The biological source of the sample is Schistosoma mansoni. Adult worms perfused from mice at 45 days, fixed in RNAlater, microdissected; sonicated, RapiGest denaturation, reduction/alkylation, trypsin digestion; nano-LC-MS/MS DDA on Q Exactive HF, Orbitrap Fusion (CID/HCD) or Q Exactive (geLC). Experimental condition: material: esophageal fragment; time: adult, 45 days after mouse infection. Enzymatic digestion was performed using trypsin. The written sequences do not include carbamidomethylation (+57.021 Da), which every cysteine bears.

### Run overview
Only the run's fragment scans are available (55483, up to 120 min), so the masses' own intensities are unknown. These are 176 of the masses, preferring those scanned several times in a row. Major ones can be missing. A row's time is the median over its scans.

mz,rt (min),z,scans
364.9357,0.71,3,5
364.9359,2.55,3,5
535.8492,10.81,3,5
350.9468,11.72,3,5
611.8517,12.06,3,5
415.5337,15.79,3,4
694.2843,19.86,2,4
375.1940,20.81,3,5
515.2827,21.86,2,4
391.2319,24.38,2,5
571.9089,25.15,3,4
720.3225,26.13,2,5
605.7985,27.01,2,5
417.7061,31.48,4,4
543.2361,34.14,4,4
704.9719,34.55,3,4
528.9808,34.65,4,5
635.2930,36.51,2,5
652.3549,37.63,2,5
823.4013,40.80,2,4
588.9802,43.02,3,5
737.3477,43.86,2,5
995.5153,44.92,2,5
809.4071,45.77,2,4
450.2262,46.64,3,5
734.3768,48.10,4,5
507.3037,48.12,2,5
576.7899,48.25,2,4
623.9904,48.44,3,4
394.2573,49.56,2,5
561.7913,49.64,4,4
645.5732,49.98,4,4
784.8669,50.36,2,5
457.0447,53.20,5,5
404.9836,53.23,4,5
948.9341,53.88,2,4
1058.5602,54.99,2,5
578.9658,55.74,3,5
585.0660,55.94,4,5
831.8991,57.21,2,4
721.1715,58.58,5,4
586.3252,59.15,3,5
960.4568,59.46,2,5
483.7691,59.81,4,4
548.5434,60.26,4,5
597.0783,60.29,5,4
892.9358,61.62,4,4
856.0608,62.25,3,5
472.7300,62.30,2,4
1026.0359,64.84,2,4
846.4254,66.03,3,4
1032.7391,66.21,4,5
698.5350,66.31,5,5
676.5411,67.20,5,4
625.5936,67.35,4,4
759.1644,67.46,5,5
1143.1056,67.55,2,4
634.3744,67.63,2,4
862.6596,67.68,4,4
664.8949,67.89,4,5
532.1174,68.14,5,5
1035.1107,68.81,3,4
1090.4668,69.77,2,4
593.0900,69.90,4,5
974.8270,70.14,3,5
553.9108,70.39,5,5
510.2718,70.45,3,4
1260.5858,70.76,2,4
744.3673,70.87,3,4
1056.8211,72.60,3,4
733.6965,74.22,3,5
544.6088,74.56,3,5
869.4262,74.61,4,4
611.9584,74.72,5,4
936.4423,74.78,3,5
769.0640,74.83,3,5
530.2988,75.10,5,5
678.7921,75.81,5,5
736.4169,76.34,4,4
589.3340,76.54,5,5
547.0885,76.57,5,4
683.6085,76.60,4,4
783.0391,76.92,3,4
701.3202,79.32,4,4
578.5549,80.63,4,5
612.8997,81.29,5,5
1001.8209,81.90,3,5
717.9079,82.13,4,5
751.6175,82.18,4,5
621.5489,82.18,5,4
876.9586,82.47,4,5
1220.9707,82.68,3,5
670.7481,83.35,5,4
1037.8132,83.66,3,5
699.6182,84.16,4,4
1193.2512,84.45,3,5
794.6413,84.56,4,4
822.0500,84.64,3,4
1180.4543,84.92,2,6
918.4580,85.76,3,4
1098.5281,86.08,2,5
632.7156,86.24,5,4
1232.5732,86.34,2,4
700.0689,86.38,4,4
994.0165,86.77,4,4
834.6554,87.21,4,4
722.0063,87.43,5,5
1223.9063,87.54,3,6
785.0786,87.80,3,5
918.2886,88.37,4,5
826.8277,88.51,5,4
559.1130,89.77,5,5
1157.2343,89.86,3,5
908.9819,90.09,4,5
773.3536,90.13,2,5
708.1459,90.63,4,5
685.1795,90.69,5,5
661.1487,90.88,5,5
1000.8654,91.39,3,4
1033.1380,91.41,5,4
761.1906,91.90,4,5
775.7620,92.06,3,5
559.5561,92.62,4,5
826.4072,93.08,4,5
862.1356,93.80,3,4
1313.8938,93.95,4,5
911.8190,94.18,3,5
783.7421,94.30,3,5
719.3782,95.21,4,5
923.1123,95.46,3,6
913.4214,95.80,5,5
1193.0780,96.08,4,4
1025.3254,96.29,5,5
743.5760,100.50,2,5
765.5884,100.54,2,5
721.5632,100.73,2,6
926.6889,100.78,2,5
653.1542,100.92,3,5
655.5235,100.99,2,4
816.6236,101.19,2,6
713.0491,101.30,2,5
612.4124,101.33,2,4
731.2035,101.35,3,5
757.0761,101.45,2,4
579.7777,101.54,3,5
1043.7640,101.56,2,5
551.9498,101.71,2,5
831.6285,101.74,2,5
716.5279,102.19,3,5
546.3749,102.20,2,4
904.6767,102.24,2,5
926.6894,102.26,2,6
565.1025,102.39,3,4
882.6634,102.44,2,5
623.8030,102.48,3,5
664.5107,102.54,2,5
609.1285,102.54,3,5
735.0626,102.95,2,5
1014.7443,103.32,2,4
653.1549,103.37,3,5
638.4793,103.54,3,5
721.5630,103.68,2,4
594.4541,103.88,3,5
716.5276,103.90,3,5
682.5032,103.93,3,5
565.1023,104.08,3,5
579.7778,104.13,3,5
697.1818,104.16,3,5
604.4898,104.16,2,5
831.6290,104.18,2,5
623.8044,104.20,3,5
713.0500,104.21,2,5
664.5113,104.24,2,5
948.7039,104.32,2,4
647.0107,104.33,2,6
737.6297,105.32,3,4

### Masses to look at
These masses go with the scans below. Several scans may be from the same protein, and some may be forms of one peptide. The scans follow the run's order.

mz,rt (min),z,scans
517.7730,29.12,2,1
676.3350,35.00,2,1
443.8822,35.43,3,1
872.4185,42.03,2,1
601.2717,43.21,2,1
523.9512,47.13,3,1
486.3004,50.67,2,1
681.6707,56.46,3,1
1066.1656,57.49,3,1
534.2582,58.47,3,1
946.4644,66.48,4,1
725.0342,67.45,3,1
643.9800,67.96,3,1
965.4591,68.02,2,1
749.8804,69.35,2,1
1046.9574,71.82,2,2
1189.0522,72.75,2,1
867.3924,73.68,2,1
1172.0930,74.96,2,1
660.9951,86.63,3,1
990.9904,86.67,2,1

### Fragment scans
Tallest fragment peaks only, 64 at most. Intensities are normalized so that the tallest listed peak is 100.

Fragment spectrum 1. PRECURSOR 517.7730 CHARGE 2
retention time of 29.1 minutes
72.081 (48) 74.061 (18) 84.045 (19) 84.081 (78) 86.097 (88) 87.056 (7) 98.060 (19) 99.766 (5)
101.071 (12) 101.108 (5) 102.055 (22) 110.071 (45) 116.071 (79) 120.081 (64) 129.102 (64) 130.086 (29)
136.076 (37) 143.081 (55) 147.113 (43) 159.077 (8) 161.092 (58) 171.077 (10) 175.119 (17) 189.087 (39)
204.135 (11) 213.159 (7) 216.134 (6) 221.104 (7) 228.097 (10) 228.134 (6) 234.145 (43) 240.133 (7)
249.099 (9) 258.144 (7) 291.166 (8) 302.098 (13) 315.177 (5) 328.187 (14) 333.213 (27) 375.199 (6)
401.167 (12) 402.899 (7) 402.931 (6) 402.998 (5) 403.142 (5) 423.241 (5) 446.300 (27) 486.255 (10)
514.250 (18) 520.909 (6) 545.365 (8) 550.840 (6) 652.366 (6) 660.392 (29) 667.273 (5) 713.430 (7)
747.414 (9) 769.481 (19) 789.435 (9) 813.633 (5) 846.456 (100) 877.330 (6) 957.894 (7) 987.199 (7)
Hits: {"STGEDVLVSK": 0.99}
From: Phosphodiesterase (PDE11, A0A6B7JGH6)
Interpreted peaks: 72.081 [immonium V], 74.061 [immonium T], 84.045 [immonium E-H2O], 84.081 [immonium K-NH3], 86.097 [immonium L/I], 101.108 [immonium K], 102.055 [immonium E], 129.102 [y1-H2O], 130.086 [y1-NH3], 147.113 [y1], 159.077 [int TG], 161.092 [a2], 171.077 [b2-H2O], 189.087 [b2], 213.159 [int VL], 216.134 [y2-H2O], 228.097 [b3-H2O], 234.145 [y2], 302.098 [int GED], 328.187 [int DVL], 333.213 [y3], 401.167 [int GEDV], 446.300 [y4], 545.365 [y5], 660.392 [y6], 789.435 [y7], 846.456 [y8]

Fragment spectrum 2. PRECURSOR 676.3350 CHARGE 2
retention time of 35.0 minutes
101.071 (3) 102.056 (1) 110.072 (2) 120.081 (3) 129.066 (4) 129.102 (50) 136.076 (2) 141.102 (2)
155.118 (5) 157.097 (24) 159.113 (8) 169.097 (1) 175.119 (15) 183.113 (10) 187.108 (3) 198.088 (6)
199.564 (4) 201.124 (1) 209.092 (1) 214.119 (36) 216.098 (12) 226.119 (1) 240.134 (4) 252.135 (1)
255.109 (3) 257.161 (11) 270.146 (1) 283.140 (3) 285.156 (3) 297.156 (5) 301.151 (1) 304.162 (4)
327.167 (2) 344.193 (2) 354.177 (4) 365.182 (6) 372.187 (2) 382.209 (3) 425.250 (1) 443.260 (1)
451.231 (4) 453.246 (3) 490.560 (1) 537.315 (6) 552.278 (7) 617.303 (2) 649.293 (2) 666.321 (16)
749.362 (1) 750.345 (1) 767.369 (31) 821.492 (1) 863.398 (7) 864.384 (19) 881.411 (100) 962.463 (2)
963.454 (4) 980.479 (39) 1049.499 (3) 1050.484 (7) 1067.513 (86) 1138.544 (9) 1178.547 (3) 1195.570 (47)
Hits: {"GVGASVNTNTFER": 0.99}
From: Integrin (A0A5K4F4I2)
Interpreted peaks: 101.071 [int GA-CO], 102.056 [immonium E], 120.081 [immonium F], 129.066 [int GA], 129.102 [a2], 157.097 [b2], 159.113 [int SV-CO], 169.097 [int SV-H2O], 175.119 [y1], 187.108 [int SV], 198.088 [int NT-H2O], 214.119 [b3], 216.098 [int NT], 257.161 [a4], 283.140 [int SVN-H2O], 285.156 [b4], 301.151 [int SVN], 304.162 [y2], 344.193 [a5], 354.177 [b5-H2O], 372.187 [b5], 451.231 [y3], 453.246 [b6-H2O], 552.278 [y4], 649.293 [y5-NH3], 666.321 [y5], 749.362 [y6-H2O], 750.345 [y6-NH3], 767.369 [y6], 863.398 [y7-H2O], 864.384 [y7-NH3], 881.411 [y7], 962.463 [y8-H2O], 963.454 [y8-NH3], 980.479 [y8], 1049.499 [y9-H2O], 1050.484 [y9-NH3], 1067.513 [y9], 1138.544 [y10], 1178.547 [y11-NH3], 1195.570 [y11]

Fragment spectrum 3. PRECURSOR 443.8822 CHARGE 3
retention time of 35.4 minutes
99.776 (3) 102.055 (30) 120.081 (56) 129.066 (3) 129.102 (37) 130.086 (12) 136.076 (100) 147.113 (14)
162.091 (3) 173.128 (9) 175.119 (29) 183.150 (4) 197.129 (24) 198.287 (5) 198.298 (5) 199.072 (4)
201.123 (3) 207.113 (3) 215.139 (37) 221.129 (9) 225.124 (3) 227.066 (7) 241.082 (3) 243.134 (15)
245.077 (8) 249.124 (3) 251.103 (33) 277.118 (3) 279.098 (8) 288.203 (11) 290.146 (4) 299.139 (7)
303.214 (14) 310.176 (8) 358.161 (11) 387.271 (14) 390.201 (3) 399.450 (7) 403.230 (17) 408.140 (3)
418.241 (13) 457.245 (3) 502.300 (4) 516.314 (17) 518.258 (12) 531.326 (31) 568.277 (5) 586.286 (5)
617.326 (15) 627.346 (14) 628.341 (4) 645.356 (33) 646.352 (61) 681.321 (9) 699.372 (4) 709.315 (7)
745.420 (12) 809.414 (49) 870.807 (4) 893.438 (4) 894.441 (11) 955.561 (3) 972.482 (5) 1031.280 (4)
Hits: {"LEDYYDIDRK": 0.99}
From: Mitochondrial intermembrane space import and assembly protein 40 (G4VA94)
Interpreted peaks: 102.055 [immonium E], 129.102 [y1-H2O], 130.086 [y1-NH3], 136.076 [immonium Y], 147.113 [y1], 215.139 [a2], 225.124 [b2-H2O], 227.066 [int ED-H2O], 243.134 [b2], 245.077 [int ED], 251.103 [int DY-CO], 279.098 [int DY], 303.214 [y2], 358.161 [b3], 408.140 [int EDY], 418.241 [y3], 531.326 [y4], 628.341 [y5-H2O], 646.352 [y5], 809.414 [y6], 972.482 [y7]
Probably co-isolated: CTDPIKDVVER (3+, m/z 444.56): 175.119 [y1], 403.230 [y3], 502.300 [y4], 617.326 [y5], 745.420 [y6], 955.561 [y8]

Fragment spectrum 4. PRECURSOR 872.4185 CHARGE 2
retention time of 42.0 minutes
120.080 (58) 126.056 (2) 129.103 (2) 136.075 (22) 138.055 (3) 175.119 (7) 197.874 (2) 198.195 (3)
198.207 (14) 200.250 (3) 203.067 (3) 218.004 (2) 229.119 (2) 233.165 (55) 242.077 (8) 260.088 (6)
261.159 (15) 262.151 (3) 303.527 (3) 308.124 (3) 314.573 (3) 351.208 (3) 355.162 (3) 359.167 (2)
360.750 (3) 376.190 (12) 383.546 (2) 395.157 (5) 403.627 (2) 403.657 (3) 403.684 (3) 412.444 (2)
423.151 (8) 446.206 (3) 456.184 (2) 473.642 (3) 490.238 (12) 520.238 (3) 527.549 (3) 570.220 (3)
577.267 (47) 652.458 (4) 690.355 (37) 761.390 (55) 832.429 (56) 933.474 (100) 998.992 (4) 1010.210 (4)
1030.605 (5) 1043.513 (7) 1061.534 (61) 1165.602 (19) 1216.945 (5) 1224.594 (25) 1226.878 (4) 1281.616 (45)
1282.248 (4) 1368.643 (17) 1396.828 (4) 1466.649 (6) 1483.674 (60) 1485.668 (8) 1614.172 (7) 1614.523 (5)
Hits: {"FIDSGYQTAALSNNSR": 0.99}
From: Helicase, putative (A0A3Q0KMR1)
Interpreted peaks: 120.080 [immonium F], 136.075 [immonium Y], 175.119 [y1], 203.067 [int DS], 229.119 [int ID], 233.165 [a2], 242.077 [int DSG-H2O], 260.088 [int DSG], 261.159 [b2], 262.151 [y2], 308.124 [int SGY], 359.167 [y3-NH3], 376.190 [b3], 423.151 [int DSGY], 490.238 [y4], 520.238 [b5], 577.267 [y5], 690.355 [y6], 761.390 [y7], 832.429 [y8], 933.474 [y9], 1043.513 [y10-H2O], 1061.534 [y10], 1224.594 [y11], 1281.616 [y12], 1368.643 [b13], 1466.649 [y14-NH3], 1483.674 [y14]

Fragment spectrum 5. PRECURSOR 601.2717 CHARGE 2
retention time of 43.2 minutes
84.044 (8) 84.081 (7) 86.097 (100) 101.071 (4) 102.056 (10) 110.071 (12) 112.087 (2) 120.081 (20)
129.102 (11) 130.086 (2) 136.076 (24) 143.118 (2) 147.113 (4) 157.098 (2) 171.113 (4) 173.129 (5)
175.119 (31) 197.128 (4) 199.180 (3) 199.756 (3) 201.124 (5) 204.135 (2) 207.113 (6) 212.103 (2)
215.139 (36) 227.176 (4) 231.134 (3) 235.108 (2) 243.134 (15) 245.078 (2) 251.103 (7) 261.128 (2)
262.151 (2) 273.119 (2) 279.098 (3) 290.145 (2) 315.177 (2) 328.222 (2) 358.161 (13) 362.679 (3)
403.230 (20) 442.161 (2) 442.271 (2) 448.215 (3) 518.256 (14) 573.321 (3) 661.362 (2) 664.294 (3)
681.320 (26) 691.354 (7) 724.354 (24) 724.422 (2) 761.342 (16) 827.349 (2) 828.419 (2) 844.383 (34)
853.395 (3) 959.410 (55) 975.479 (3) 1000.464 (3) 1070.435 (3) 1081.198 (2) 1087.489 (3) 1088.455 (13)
Against scan 3, the neutral mass is about 128.10 Da lighter. Shared peaks include scan 3's b2 and b3. Shifted by that mass: that scan's y2 to 175.119 (y1 here), y3 to 290.145 (y2 here), y4 to 403.230 (y3 here), y5 to 518.256 (y4 here), y6 to 681.320 (y5 here).
Hits: {"LEDYYDIDR": 0.99}
From: Mitochondrial intermembrane space import and assembly protein 40 (G4VA94)
Interpreted peaks: 84.044 [immonium E-H2O], 86.097 [immonium L/I], 102.056 [immonium E], 112.087 [immonium R-NH3], 136.076 [immonium Y], 175.119 [y1], 215.139 [a2], 243.134 [b2], 245.078 [int ED], 251.103 [int DY-CO], 273.119 [y2-NH3], 279.098 [int DY], 290.145 [y2], 358.161 [b3], 403.230 [y3], 442.161 [int DYY], 518.256 [y4], 664.294 [y5-NH3], 681.320 [y5], 827.349 [y6-NH3], 844.383 [y6], 959.410 [y7], 1070.435 [y8-H2O], 1088.455 [y8]

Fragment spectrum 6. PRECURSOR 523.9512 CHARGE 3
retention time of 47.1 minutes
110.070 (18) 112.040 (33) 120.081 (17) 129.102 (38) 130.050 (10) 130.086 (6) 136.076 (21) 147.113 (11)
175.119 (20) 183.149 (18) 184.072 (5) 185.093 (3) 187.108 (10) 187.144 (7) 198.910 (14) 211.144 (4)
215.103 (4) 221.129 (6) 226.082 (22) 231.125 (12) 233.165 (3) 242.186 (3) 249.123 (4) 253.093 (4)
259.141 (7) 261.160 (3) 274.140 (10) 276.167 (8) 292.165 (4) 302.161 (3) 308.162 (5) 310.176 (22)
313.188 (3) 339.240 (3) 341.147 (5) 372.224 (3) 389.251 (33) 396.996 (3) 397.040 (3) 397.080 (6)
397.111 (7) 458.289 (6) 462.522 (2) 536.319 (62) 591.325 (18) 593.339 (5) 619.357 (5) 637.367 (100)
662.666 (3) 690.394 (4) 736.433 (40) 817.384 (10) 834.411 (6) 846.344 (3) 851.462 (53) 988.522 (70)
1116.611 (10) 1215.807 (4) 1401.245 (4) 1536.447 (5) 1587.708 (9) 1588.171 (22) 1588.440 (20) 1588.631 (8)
Hits: {"[Acetyl]-SNPIKHDVTFLTR": 0.99}
From: Mitochondrial intermembrane space import and assembly protein 40 (G4VA94)
Interpreted peaks: 110.070 [immonium H], 120.081 [immonium F], 130.050 [b1], 175.119 [y1], 183.149 [int PI-CO], 187.108 [int DV-CO], 211.144 [int PI], 215.103 [int DV], 221.129 [int TF-CO], 226.082 [b2-H2O], 233.165 [int FL-CO], 242.186 [int IK], 249.123 [int TF], 253.093 [int HD], 259.141 [y2-NH3], 261.160 [int FL], 276.167 [y2], 339.240 [int PIK], 341.147 [b3], 372.224 [y3-NH3], 389.251 [y3], 536.319 [y4], 591.325 [int PIKHD], 619.357 [y5-H2O], 637.367 [y5], 690.394 [int PIKHDV], 736.433 [y6], 817.384 [b7-NH3], 834.411 [b7], 851.462 [y7], 988.522 [y8], 1116.611 [y9]

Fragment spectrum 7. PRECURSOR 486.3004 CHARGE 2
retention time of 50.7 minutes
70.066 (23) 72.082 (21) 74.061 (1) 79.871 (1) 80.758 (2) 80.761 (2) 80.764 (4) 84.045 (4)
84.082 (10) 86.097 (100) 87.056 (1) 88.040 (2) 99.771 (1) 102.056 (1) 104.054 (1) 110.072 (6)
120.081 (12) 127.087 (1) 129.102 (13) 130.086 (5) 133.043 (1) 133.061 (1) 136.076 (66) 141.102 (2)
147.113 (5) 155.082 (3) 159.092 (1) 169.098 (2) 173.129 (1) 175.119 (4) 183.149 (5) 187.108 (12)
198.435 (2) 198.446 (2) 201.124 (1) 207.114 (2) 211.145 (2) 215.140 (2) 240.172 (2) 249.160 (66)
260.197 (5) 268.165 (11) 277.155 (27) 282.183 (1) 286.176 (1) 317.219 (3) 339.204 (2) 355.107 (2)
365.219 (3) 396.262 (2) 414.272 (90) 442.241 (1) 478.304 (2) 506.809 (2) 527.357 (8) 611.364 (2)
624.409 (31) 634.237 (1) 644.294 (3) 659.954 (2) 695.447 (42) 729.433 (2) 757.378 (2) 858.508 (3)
Hits: {"LYAPLPGLK": 0.99}
From: Integrin (A0A5K4F4I2)
Interpreted peaks: 70.066 [immonium P], 84.082 [immonium K-NH3], 86.097 [immonium L/I], 127.087 [int PG-CO], 129.102 [y1-H2O], 130.086 [y1-NH3], 136.076 [immonium Y], 141.102 [int AP-CO], 147.113 [y1], 155.082 [int PG], 169.098 [int AP], 183.149 [int PL-CO], 211.145 [int PL], 249.160 [a2], 260.197 [y2], 268.165 [int LPG], 277.155 [b2], 282.183 [int APL], 317.219 [y3], 365.219 [int PLPG], 396.262 [y4-H2O], 414.272 [y4], 478.304 [int PLPGL], 527.357 [y5], 624.409 [y6], 695.447 [y7], 858.508 [y8]

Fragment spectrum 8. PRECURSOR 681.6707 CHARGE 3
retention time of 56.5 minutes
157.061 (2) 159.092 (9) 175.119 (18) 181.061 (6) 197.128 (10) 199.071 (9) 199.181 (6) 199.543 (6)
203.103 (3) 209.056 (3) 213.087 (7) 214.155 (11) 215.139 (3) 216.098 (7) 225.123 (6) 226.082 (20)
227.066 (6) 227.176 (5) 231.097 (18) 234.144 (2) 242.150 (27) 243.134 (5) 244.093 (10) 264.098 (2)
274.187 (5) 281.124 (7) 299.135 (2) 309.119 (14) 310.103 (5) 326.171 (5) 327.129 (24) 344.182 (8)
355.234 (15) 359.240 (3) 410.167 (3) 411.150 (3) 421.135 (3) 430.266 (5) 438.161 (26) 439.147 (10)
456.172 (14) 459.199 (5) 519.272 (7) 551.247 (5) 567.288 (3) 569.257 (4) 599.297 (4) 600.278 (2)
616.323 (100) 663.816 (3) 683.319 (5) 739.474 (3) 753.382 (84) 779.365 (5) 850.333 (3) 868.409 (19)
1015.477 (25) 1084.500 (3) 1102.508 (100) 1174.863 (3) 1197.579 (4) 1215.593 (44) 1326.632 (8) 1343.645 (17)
Hits: {"ENTELLQISFDHPCAIR": 0.99}
From: Integrin (A0A5K4F4I2)
Interpreted peaks: 175.119 [y1], 199.181 [int LL-CO], 203.103 [int TE-CO], 213.087 [int TE-H2O], 214.155 [int LQ-CO], 215.139 [int EL-CO], 216.098 [a2], 225.123 [int EL-H2O], 226.082 [b2-H2O], 227.066 [b2-NH3], 227.176 [int LL], 231.097 [int TE], 242.150 [int LQ], 243.134 [int EL], 244.093 [b2], 326.171 [int TEL-H2O], 327.129 [b3-H2O], 344.182 [int TEL], 355.234 [int LLQ], 359.240 [y3], 456.172 [b4-H2O], 519.272 [y4], 569.257 [b5-H2O], 599.297 [y5-NH3], 616.323 [y5], 663.816 [y11-NH3²⁺], 683.319 [b6-NH3], 753.382 [y6], 868.409 [y7], 1015.477 [y8], 1084.500 [y9-H2O], 1102.508 [y9], 1197.579 [y10-H2O], 1215.593 [y10], 1326.632 [y11-NH3], 1343.645 [y11]

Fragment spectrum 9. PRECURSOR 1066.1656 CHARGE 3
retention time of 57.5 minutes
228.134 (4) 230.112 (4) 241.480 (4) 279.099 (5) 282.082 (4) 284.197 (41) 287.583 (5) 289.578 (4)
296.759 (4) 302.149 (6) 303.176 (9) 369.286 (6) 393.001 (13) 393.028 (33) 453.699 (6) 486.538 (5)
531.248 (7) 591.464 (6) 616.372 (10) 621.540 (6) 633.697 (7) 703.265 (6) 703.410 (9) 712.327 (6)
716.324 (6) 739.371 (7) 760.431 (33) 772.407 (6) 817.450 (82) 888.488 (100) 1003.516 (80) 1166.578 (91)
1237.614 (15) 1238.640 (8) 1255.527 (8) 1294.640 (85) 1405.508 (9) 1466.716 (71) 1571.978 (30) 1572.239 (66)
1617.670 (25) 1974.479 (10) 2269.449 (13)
Hits: {"VLAICQDSDDHEAYITAGAYDAGGSSLIQR": 0.90}
From: Putative 50s ribosomal protein L1 (G4VLH1)
Interpreted peaks: 230.112 [int TAG], 279.099 [int YD], 284.197 [b3], 303.176 [y2], 616.372 [y5], 703.410 [y6], 760.431 [y7], 817.450 [y8], 888.488 [y9], 1003.516 [y10], 1166.578 [y11], 1237.614 [y12], 1294.640 [y13], 1466.716 [y15], 1617.670 [b14]

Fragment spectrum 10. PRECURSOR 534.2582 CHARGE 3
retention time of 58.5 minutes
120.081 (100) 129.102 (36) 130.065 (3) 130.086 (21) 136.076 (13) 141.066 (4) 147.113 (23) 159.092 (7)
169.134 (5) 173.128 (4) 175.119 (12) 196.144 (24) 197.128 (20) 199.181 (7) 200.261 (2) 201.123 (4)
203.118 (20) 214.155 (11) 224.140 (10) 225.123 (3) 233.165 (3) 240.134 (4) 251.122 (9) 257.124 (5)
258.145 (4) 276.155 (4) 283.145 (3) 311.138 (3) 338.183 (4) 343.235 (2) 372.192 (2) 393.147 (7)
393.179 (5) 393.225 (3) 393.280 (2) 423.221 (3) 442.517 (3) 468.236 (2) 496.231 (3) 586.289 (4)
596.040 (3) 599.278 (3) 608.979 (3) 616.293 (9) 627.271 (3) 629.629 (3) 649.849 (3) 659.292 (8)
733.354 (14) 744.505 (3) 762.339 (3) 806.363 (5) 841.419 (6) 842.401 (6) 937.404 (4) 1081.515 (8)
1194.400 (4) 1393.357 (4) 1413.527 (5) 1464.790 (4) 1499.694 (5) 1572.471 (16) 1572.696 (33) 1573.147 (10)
Hits: {"QLFMGGPHFYFEK": 0.99}
From: Integrin (A0A5K4F4I2)
Interpreted peaks: 120.081 [immonium F], 129.102 [y1-H2O], 130.086 [y1-NH3], 136.076 [immonium Y], 147.113 [y1], 214.155 [a2], 224.140 [b2-H2O], 225.123 [b2-NH3], 258.145 [y2-H2O], 276.155 [y2], 283.145 [int FY-CO], 311.138 [int FY], 372.192 [b3-NH3], 423.221 [y3], 586.289 [y4], 616.293 [b6-H2O], 733.354 [y5], 1081.515 [y9]

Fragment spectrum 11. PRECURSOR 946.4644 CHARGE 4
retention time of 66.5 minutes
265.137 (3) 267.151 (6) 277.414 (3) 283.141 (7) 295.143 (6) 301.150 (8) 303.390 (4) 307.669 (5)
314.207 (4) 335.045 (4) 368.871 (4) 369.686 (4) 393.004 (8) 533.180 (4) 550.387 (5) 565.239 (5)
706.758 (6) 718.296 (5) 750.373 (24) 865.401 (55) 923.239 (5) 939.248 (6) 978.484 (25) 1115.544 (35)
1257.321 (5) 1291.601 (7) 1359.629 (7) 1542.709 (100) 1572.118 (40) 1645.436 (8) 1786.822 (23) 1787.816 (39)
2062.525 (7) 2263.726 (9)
Hits: {"ILSSNEDGKPTFINSVFFPFPSNEHIDSNTSSVR": 0.60}
From: Phosphodiesterase (PDE11, A0A6B7JGH6), if the peptide is right
Interpreted peaks: 267.151 [int FF-CO], 295.143 [int FF], 301.150 [int DGK], 314.207 [b3], 565.239 [int PSNEH], 750.373 [y7], 865.401 [y8], 978.484 [y9], 1115.544 [y10], 1542.709 [y14], 1786.822 [y16], 1787.816 [y16 isotope]

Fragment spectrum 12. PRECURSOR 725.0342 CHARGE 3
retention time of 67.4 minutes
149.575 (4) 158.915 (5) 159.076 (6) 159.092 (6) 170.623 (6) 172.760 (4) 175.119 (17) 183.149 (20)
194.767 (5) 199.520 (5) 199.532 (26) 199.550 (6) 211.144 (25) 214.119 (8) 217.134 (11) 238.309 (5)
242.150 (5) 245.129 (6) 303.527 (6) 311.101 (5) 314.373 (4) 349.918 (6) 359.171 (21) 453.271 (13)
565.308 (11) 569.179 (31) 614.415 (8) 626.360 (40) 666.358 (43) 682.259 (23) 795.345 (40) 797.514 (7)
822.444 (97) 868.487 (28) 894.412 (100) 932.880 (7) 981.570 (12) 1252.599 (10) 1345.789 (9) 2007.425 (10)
Hits: {"CSSN[Ammonia-loss]HIIVPFNVGVTGYVAR": 0.35}
From: Phosphodiesterase (PDE11, A0A6B7JGH6), if the peptide is right
Interpreted peaks: 159.076 [int TG], 175.119 [y1], 214.119 [int NV], 217.134 [int PF-CO], 245.129 [int PF], 359.171 [int PFN], 565.308 [y5], 569.179 [b5], 666.358 [y6], 682.259 [b6], 795.345 [b7], 822.444 [y8], 894.412 [b8]

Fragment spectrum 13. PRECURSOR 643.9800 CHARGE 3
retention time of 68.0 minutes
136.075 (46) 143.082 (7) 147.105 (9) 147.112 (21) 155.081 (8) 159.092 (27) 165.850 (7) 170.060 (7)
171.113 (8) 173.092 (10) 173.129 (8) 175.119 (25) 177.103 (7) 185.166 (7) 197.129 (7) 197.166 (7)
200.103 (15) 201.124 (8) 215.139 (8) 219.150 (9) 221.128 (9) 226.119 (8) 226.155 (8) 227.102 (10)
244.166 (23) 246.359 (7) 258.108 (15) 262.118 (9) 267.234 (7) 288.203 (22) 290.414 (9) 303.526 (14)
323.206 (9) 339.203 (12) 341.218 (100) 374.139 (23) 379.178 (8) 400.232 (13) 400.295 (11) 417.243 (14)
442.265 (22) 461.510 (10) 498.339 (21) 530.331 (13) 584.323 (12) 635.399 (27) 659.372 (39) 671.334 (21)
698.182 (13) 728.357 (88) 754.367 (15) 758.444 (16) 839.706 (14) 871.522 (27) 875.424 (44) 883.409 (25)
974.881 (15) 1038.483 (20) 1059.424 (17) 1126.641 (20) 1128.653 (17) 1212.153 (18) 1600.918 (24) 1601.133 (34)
Hits: {"WPLQGWDATFGGGDTPPK": 0.90}
From: Glutathione S-transferase class-mu 26 kDa isozyme (P15964)
Interpreted peaks: 147.112 [y1], 159.092 [immonium W], 171.113 [y3²⁺], 226.155 [y2-H2O], 244.166 [y2], 262.118 [int FGG], 323.206 [y3-H2O], 339.203 [int PLQ], 341.218 [y3], 442.265 [y4], 671.334 [y7], 728.357 [y8], 875.424 [y9], 883.409 [b7]

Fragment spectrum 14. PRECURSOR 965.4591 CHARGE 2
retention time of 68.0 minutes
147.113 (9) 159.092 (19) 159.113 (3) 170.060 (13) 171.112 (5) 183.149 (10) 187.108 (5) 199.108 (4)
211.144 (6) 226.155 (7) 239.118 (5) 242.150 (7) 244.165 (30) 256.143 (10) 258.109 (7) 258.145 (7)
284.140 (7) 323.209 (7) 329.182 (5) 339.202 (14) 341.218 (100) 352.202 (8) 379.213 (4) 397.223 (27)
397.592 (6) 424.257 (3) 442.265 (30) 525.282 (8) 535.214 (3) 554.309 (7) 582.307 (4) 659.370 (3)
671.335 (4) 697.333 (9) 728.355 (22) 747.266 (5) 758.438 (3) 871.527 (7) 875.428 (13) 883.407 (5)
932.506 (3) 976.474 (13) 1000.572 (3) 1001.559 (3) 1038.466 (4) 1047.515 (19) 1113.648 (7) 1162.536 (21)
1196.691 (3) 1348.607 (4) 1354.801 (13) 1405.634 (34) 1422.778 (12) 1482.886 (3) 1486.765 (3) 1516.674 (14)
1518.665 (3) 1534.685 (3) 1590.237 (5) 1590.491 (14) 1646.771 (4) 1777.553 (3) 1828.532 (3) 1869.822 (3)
The same neutral mass as scan 13, at another charge and at about the same time. Shared peaks include that scan's b7, y1, y2, y3, y4, y7, y8 and y9.
Hits: {"WPLQGWDATFGGGDTPPK": 0.99}
From: Glutathione S-transferase class-mu 26 kDa isozyme (P15964)
Interpreted peaks: 147.113 [y1], 159.092 [immonium W], 171.112 [int TP-CO], 183.149 [int PL-CO], 199.108 [int TP], 211.144 [int PL], 226.155 [y2-H2O], 242.150 [int LQ], 244.165 [y2], 256.143 [a2], 284.140 [b2], 323.209 [y3-H2O], 339.202 [int PLQ], 341.218 [y3], 379.213 [b3-H2O], 397.223 [b3], 424.257 [y4-H2O], 442.265 [y4], 525.282 [b4], 554.309 [a5], 582.307 [b5], 671.335 [y7], 697.333 [int PLQGWD], 728.355 [y8], 875.428 [y9], 883.407 [b7], 976.474 [y10], 1038.466 [b9-NH3], 1047.515 [y11], 1162.536 [y12], 1348.607 [y13], 1405.634 [y14], 1516.674 [y15-NH3], 1646.771 [y16]
Probably co-isolated: ADAADPEM[Oxidation]LELVELEIR (2+, m/z 965.47): 258.109 [b3], 659.370 [y5], 758.438 [y6], 871.527 [y7], 1000.572 [y8], 1113.648 [y9]

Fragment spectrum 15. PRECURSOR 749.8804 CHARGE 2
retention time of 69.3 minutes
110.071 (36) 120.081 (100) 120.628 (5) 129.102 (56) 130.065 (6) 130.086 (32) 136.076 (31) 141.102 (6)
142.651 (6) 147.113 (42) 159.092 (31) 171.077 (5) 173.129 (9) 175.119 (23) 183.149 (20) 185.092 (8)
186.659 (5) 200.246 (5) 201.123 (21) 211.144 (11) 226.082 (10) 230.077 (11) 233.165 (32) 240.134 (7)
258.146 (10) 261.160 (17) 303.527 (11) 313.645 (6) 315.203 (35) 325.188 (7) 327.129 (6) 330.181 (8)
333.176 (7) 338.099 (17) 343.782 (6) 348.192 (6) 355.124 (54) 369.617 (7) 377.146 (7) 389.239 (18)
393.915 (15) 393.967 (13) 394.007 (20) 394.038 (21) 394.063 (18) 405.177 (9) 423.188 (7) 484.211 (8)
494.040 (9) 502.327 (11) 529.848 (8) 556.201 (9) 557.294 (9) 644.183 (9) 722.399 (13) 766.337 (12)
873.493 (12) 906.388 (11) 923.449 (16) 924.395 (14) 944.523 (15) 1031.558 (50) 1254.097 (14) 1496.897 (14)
Hits: {"[Gln->pyro-Glu]-QNELSAEEILLEK": 0.90}
From: Large ribosomal subunit protein mL43 (A0A3Q0KE90)
Interpreted peaks: 129.102 [y1-H2O], 130.086 [y1-NH3], 147.113 [y1], 226.082 [b2], 258.146 [y2-H2O], 327.129 [a3], 338.099 [b3-NH3], 355.124 [b3], 389.239 [y3], 502.327 [y4], 873.493 [y7], 944.523 [y8], 1031.558 [y9]

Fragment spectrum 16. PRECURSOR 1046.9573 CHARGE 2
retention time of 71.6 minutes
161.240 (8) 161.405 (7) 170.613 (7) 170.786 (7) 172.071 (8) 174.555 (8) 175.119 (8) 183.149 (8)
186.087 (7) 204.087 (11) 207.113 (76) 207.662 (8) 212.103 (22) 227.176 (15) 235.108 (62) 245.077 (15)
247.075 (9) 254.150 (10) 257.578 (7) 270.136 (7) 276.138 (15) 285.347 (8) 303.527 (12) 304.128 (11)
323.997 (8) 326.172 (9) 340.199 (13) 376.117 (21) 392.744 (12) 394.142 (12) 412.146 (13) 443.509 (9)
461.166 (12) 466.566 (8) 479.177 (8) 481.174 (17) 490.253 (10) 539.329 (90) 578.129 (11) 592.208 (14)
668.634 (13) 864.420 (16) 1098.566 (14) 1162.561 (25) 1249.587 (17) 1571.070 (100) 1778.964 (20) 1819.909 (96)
Hits: {"SFMDEYASPLDSLM[Oxidation]KDVE": 0.90}
From: Mitochondrial intermembrane space import and assembly protein 40 (G4VA94)
Interpreted peaks: 207.113 [a2], 235.108 [b2], 326.172 [int PLD], 376.117 [int MDE], 394.142 [int FMD], 479.177 [int DEYA], 481.174 [b4], 490.253 [y4], 592.208 [b5-H2O], 1098.566 [y10-CH4SO], 1162.561 [y10], 1249.587 [y11]

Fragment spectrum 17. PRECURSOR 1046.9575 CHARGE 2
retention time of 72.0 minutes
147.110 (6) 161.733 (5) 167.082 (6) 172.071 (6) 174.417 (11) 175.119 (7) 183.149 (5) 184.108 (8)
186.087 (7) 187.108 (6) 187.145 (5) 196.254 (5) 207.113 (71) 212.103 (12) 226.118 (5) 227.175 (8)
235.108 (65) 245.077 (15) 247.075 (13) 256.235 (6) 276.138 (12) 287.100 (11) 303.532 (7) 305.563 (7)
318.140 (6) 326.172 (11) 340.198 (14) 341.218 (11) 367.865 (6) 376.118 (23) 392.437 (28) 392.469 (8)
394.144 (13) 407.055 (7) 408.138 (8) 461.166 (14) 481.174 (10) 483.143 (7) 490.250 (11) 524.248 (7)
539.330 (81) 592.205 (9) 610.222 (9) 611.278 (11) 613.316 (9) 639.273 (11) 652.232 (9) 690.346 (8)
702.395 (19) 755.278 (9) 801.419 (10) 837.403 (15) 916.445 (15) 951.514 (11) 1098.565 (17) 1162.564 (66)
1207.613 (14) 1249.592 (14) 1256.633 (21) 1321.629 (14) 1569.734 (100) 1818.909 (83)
The same precursor as scan 16 and at about the same time. Recurring here: scan 16's b2, b4, y4, y10 and y11.
Hits: {"SFMDEYASPLDSLM[Oxidation]KDVE": 0.90}
From: Mitochondrial intermembrane space import and assembly protein 40 (G4VA94)
Interpreted peaks: 207.113 [a2], 235.108 [b2], 326.172 [int PLD], 376.118 [int MDE], 394.144 [int FMD], 408.138 [int DEY], 481.174 [b4], 490.250 [y4], 592.205 [b5-H2O], 610.222 [b5], 837.403 [y7], 1098.565 [y10-CH4SO], 1162.564 [y10], 1249.592 [y11], 1256.633 [y12-CH4SO]

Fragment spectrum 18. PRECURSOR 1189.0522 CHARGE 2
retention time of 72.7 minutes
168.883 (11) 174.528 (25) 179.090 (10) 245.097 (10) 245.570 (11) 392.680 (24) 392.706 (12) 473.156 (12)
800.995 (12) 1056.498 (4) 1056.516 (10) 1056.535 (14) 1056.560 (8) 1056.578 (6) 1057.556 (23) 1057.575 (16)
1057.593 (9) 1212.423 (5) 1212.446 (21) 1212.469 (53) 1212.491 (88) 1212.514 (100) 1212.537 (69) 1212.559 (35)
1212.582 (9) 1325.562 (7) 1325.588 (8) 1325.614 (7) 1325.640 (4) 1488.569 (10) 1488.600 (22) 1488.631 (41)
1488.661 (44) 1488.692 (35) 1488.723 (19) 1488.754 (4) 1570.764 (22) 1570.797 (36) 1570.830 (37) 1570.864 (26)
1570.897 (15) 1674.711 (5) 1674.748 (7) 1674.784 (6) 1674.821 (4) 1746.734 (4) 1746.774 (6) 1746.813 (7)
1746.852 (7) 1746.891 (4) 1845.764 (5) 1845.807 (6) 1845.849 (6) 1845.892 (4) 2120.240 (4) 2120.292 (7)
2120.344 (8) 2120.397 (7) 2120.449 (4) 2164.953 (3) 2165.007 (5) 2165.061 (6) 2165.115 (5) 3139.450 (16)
Hits: {"LSWSSAASVYLPGGCFEFNER": 0.50}
From: Integrin (A0A5K4F4I2), if the peptide is right
Interpreted peaks: 1212.514 [y10], 1325.588 [y11], 1488.661 [y12], 1674.748 [y14]

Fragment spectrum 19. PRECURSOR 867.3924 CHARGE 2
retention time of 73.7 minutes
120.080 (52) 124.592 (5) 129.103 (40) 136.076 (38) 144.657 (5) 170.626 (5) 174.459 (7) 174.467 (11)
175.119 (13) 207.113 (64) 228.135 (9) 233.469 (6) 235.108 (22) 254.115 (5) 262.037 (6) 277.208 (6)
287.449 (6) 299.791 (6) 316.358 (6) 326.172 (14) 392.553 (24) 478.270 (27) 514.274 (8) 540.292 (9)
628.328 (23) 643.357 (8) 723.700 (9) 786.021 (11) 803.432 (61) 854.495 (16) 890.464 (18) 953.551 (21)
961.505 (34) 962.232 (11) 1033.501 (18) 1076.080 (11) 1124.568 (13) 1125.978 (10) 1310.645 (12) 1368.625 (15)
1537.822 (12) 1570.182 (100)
Compared with scan 16, this peptide measures about 359.13 Da lighter. The peaks in common include scan 16's b2. Moved by the same mass: scan 16's y10 to 803.432 (y7 here), y11 to 890.464 (y8 here).
Hits: {"SFMDEYASPLDSLMK": 0.99}
From: Mitochondrial intermembrane space import and assembly protein 40 (G4VA94)
Interpreted peaks: 120.080 [immonium F], 129.103 [y1-H2O], 136.076 [immonium Y], 207.113 [a2], 235.108 [b2], 326.172 [int PLD], 478.270 [y4], 803.432 [y7], 890.464 [y8], 961.505 [y9], 1124.568 [y10], 1368.625 [y12]

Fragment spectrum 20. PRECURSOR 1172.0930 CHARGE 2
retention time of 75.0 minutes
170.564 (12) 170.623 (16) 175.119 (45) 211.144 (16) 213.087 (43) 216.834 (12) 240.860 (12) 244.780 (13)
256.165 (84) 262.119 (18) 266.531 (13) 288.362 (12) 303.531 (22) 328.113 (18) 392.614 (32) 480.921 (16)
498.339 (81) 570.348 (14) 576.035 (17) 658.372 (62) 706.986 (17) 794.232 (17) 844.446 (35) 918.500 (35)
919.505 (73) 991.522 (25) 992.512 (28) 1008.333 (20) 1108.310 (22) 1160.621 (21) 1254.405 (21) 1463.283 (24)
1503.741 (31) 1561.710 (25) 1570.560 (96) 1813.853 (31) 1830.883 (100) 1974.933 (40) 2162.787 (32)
Hits: {"GVVIGSPTEGNNGGLFWCPLLR": 0.90}
From: Integrin (A0A5K4F4I2)
Interpreted peaks: 175.119 [y1], 211.144 [int PL], 256.165 [b3], 498.339 [y4], 658.372 [y5], 844.446 [y6], 991.522 [y7], 1503.741 [y13], 1813.853 [y16-NH3], 1830.883 [y16], 1974.933 [y18]

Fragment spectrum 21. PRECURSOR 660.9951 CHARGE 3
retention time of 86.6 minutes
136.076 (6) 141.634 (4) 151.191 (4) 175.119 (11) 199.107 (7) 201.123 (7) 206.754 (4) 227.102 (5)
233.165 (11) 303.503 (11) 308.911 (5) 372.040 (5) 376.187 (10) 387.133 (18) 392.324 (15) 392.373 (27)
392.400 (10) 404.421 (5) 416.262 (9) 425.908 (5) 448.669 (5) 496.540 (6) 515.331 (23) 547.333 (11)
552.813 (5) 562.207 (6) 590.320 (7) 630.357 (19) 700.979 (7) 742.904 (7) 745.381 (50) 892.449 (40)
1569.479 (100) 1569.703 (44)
Hits: {"LFDITPECIFDDVLQR": 0.99}
From: Phosphodiesterase (PDE11, A0A6B7JGH6)
Interpreted peaks: 175.119 [y1], 233.165 [a2], 376.187 [b3], 387.133 [int PEC], 416.262 [y3], 515.331 [y4], 590.320 [b5], 630.357 [y5], 745.381 [y6], 892.449 [y7]

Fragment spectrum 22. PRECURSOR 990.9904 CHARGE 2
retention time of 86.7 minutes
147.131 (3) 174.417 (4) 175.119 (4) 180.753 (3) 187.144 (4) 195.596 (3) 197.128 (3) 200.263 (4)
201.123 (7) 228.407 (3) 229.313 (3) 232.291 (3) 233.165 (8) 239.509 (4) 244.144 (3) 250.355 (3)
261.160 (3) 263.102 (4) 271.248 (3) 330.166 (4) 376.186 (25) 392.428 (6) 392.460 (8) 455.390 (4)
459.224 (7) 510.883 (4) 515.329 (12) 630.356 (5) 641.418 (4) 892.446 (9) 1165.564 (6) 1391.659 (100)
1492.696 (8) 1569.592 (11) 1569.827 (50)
Same neutral mass as scan 21, in a different charge state and at about the same time. Shared peaks include that scan's b3, y1, y4, y5 and y7.
Hits: {"LFDITPECIFDDVLQR": 0.99}
From: Phosphodiesterase (PDE11, A0A6B7JGH6)
Interpreted peaks: 175.119 [y1], 233.165 [a2], 261.160 [b2], 263.102 [int FD], 330.166 [int DIT], 376.186 [b3], 515.329 [y4], 630.356 [y5], 892.446 [y7], 1165.564 [y9], 1391.659 [y11], 1492.696 [y12]

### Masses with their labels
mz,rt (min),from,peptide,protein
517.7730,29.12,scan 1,STGEDVLVSK,PDE11
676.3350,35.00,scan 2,GVGASVNTNTFER,Integrin (A0A5K4F4I2)
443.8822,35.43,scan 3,LEDYYDIDRK,Mitochondrial intermembrane space import and assembly protein 40 (G4VA94)
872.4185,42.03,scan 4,FIDSGYQTAALSNNSR,"Helicase, putative (A0A3Q0KMR1)"
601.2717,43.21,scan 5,LEDYYDIDR,Mitochondrial intermembrane space import and assembly protein 40 (G4VA94)
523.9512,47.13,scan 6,[Acetyl]-SNPIKHDVTFLTR,Mitochondrial intermembrane space import and assembly protein 40 (G4VA94)
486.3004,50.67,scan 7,LYAPLPGLK,Integrin (A0A5K4F4I2)
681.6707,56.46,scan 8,ENTELLQISFDHPCAIR,Integrin (A0A5K4F4I2)
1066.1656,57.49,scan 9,VLAICQDSDDHEAYITAGAYDAGGSSLIQR,Putative 50s ribosomal protein L1 (G4VLH1)
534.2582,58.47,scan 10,QLFMGGPHFYFEK,Integrin (A0A5K4F4I2)
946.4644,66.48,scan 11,ILSSNEDGKPTFINSVFFPFPSNEHIDSNTSSVR (uncertain),"PDE11, if the peptide is right"
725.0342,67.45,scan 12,CSSN[Ammonia-loss]HIIVPFNVGVTGYVAR (only a guess),"PDE11, if the peptide is right"
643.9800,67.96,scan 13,WPLQGWDATFGGGDTPPK,Glutathione S-transferase class-mu 26 kDa isozyme (P15964)
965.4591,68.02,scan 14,WPLQGWDATFGGGDTPPK,Glutathione S-transferase class-mu 26 kDa isozyme (P15964)
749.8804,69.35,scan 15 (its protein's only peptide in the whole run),[Gln->pyro-Glu]-QNELSAEEILLEK,Large ribosomal subunit protein mL43 (A0A3Q0KE90) (rests on one peptide)
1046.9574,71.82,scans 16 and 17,SFMDEYASPLDSLM[Oxidation]KDVE,Mitochondrial intermembrane space import and assembly protein 40 (G4VA94)
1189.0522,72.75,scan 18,LSWSSAASVYLPGGCFEFNER (uncertain),"Integrin (A0A5K4F4I2), if the peptide is right"
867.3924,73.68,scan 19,SFMDEYASPLDSLMK,Mitochondrial intermembrane space import and assembly protein 40 (G4VA94)
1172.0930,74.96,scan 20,GVVIGSPTEGNNGGLFWCPLLR,Integrin (A0A5K4F4I2)
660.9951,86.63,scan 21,LFDITPECIFDDVLQR,PDE11
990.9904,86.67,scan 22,LFDITPECIFDDVLQR,PDE11

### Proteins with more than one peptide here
- Scans 1, 21 and 22: 2 peptides of Phosphodiesterase (PDE11, A0A6B7JGH6). These scans cover residues 205-230 of its 1081 residues. Scans 11 and 12 may belong here too.
- Scans 2, 7, 8, 10 and 20: 5 peptides of Integrin (A0A5K4F4I2). These scans cover residues 62-83, 194-219, 243-251 and 740-756 of its 1286 residues. Scan 18 may belong here too.
- Scans 3, 5, 6, 16, 17 and 19: 5 peptides of Mitochondrial intermembrane space import and assembly protein 40 (G4VA94). These scans cover residues 2-14, 23-32 and 110-127 of its 127 residues.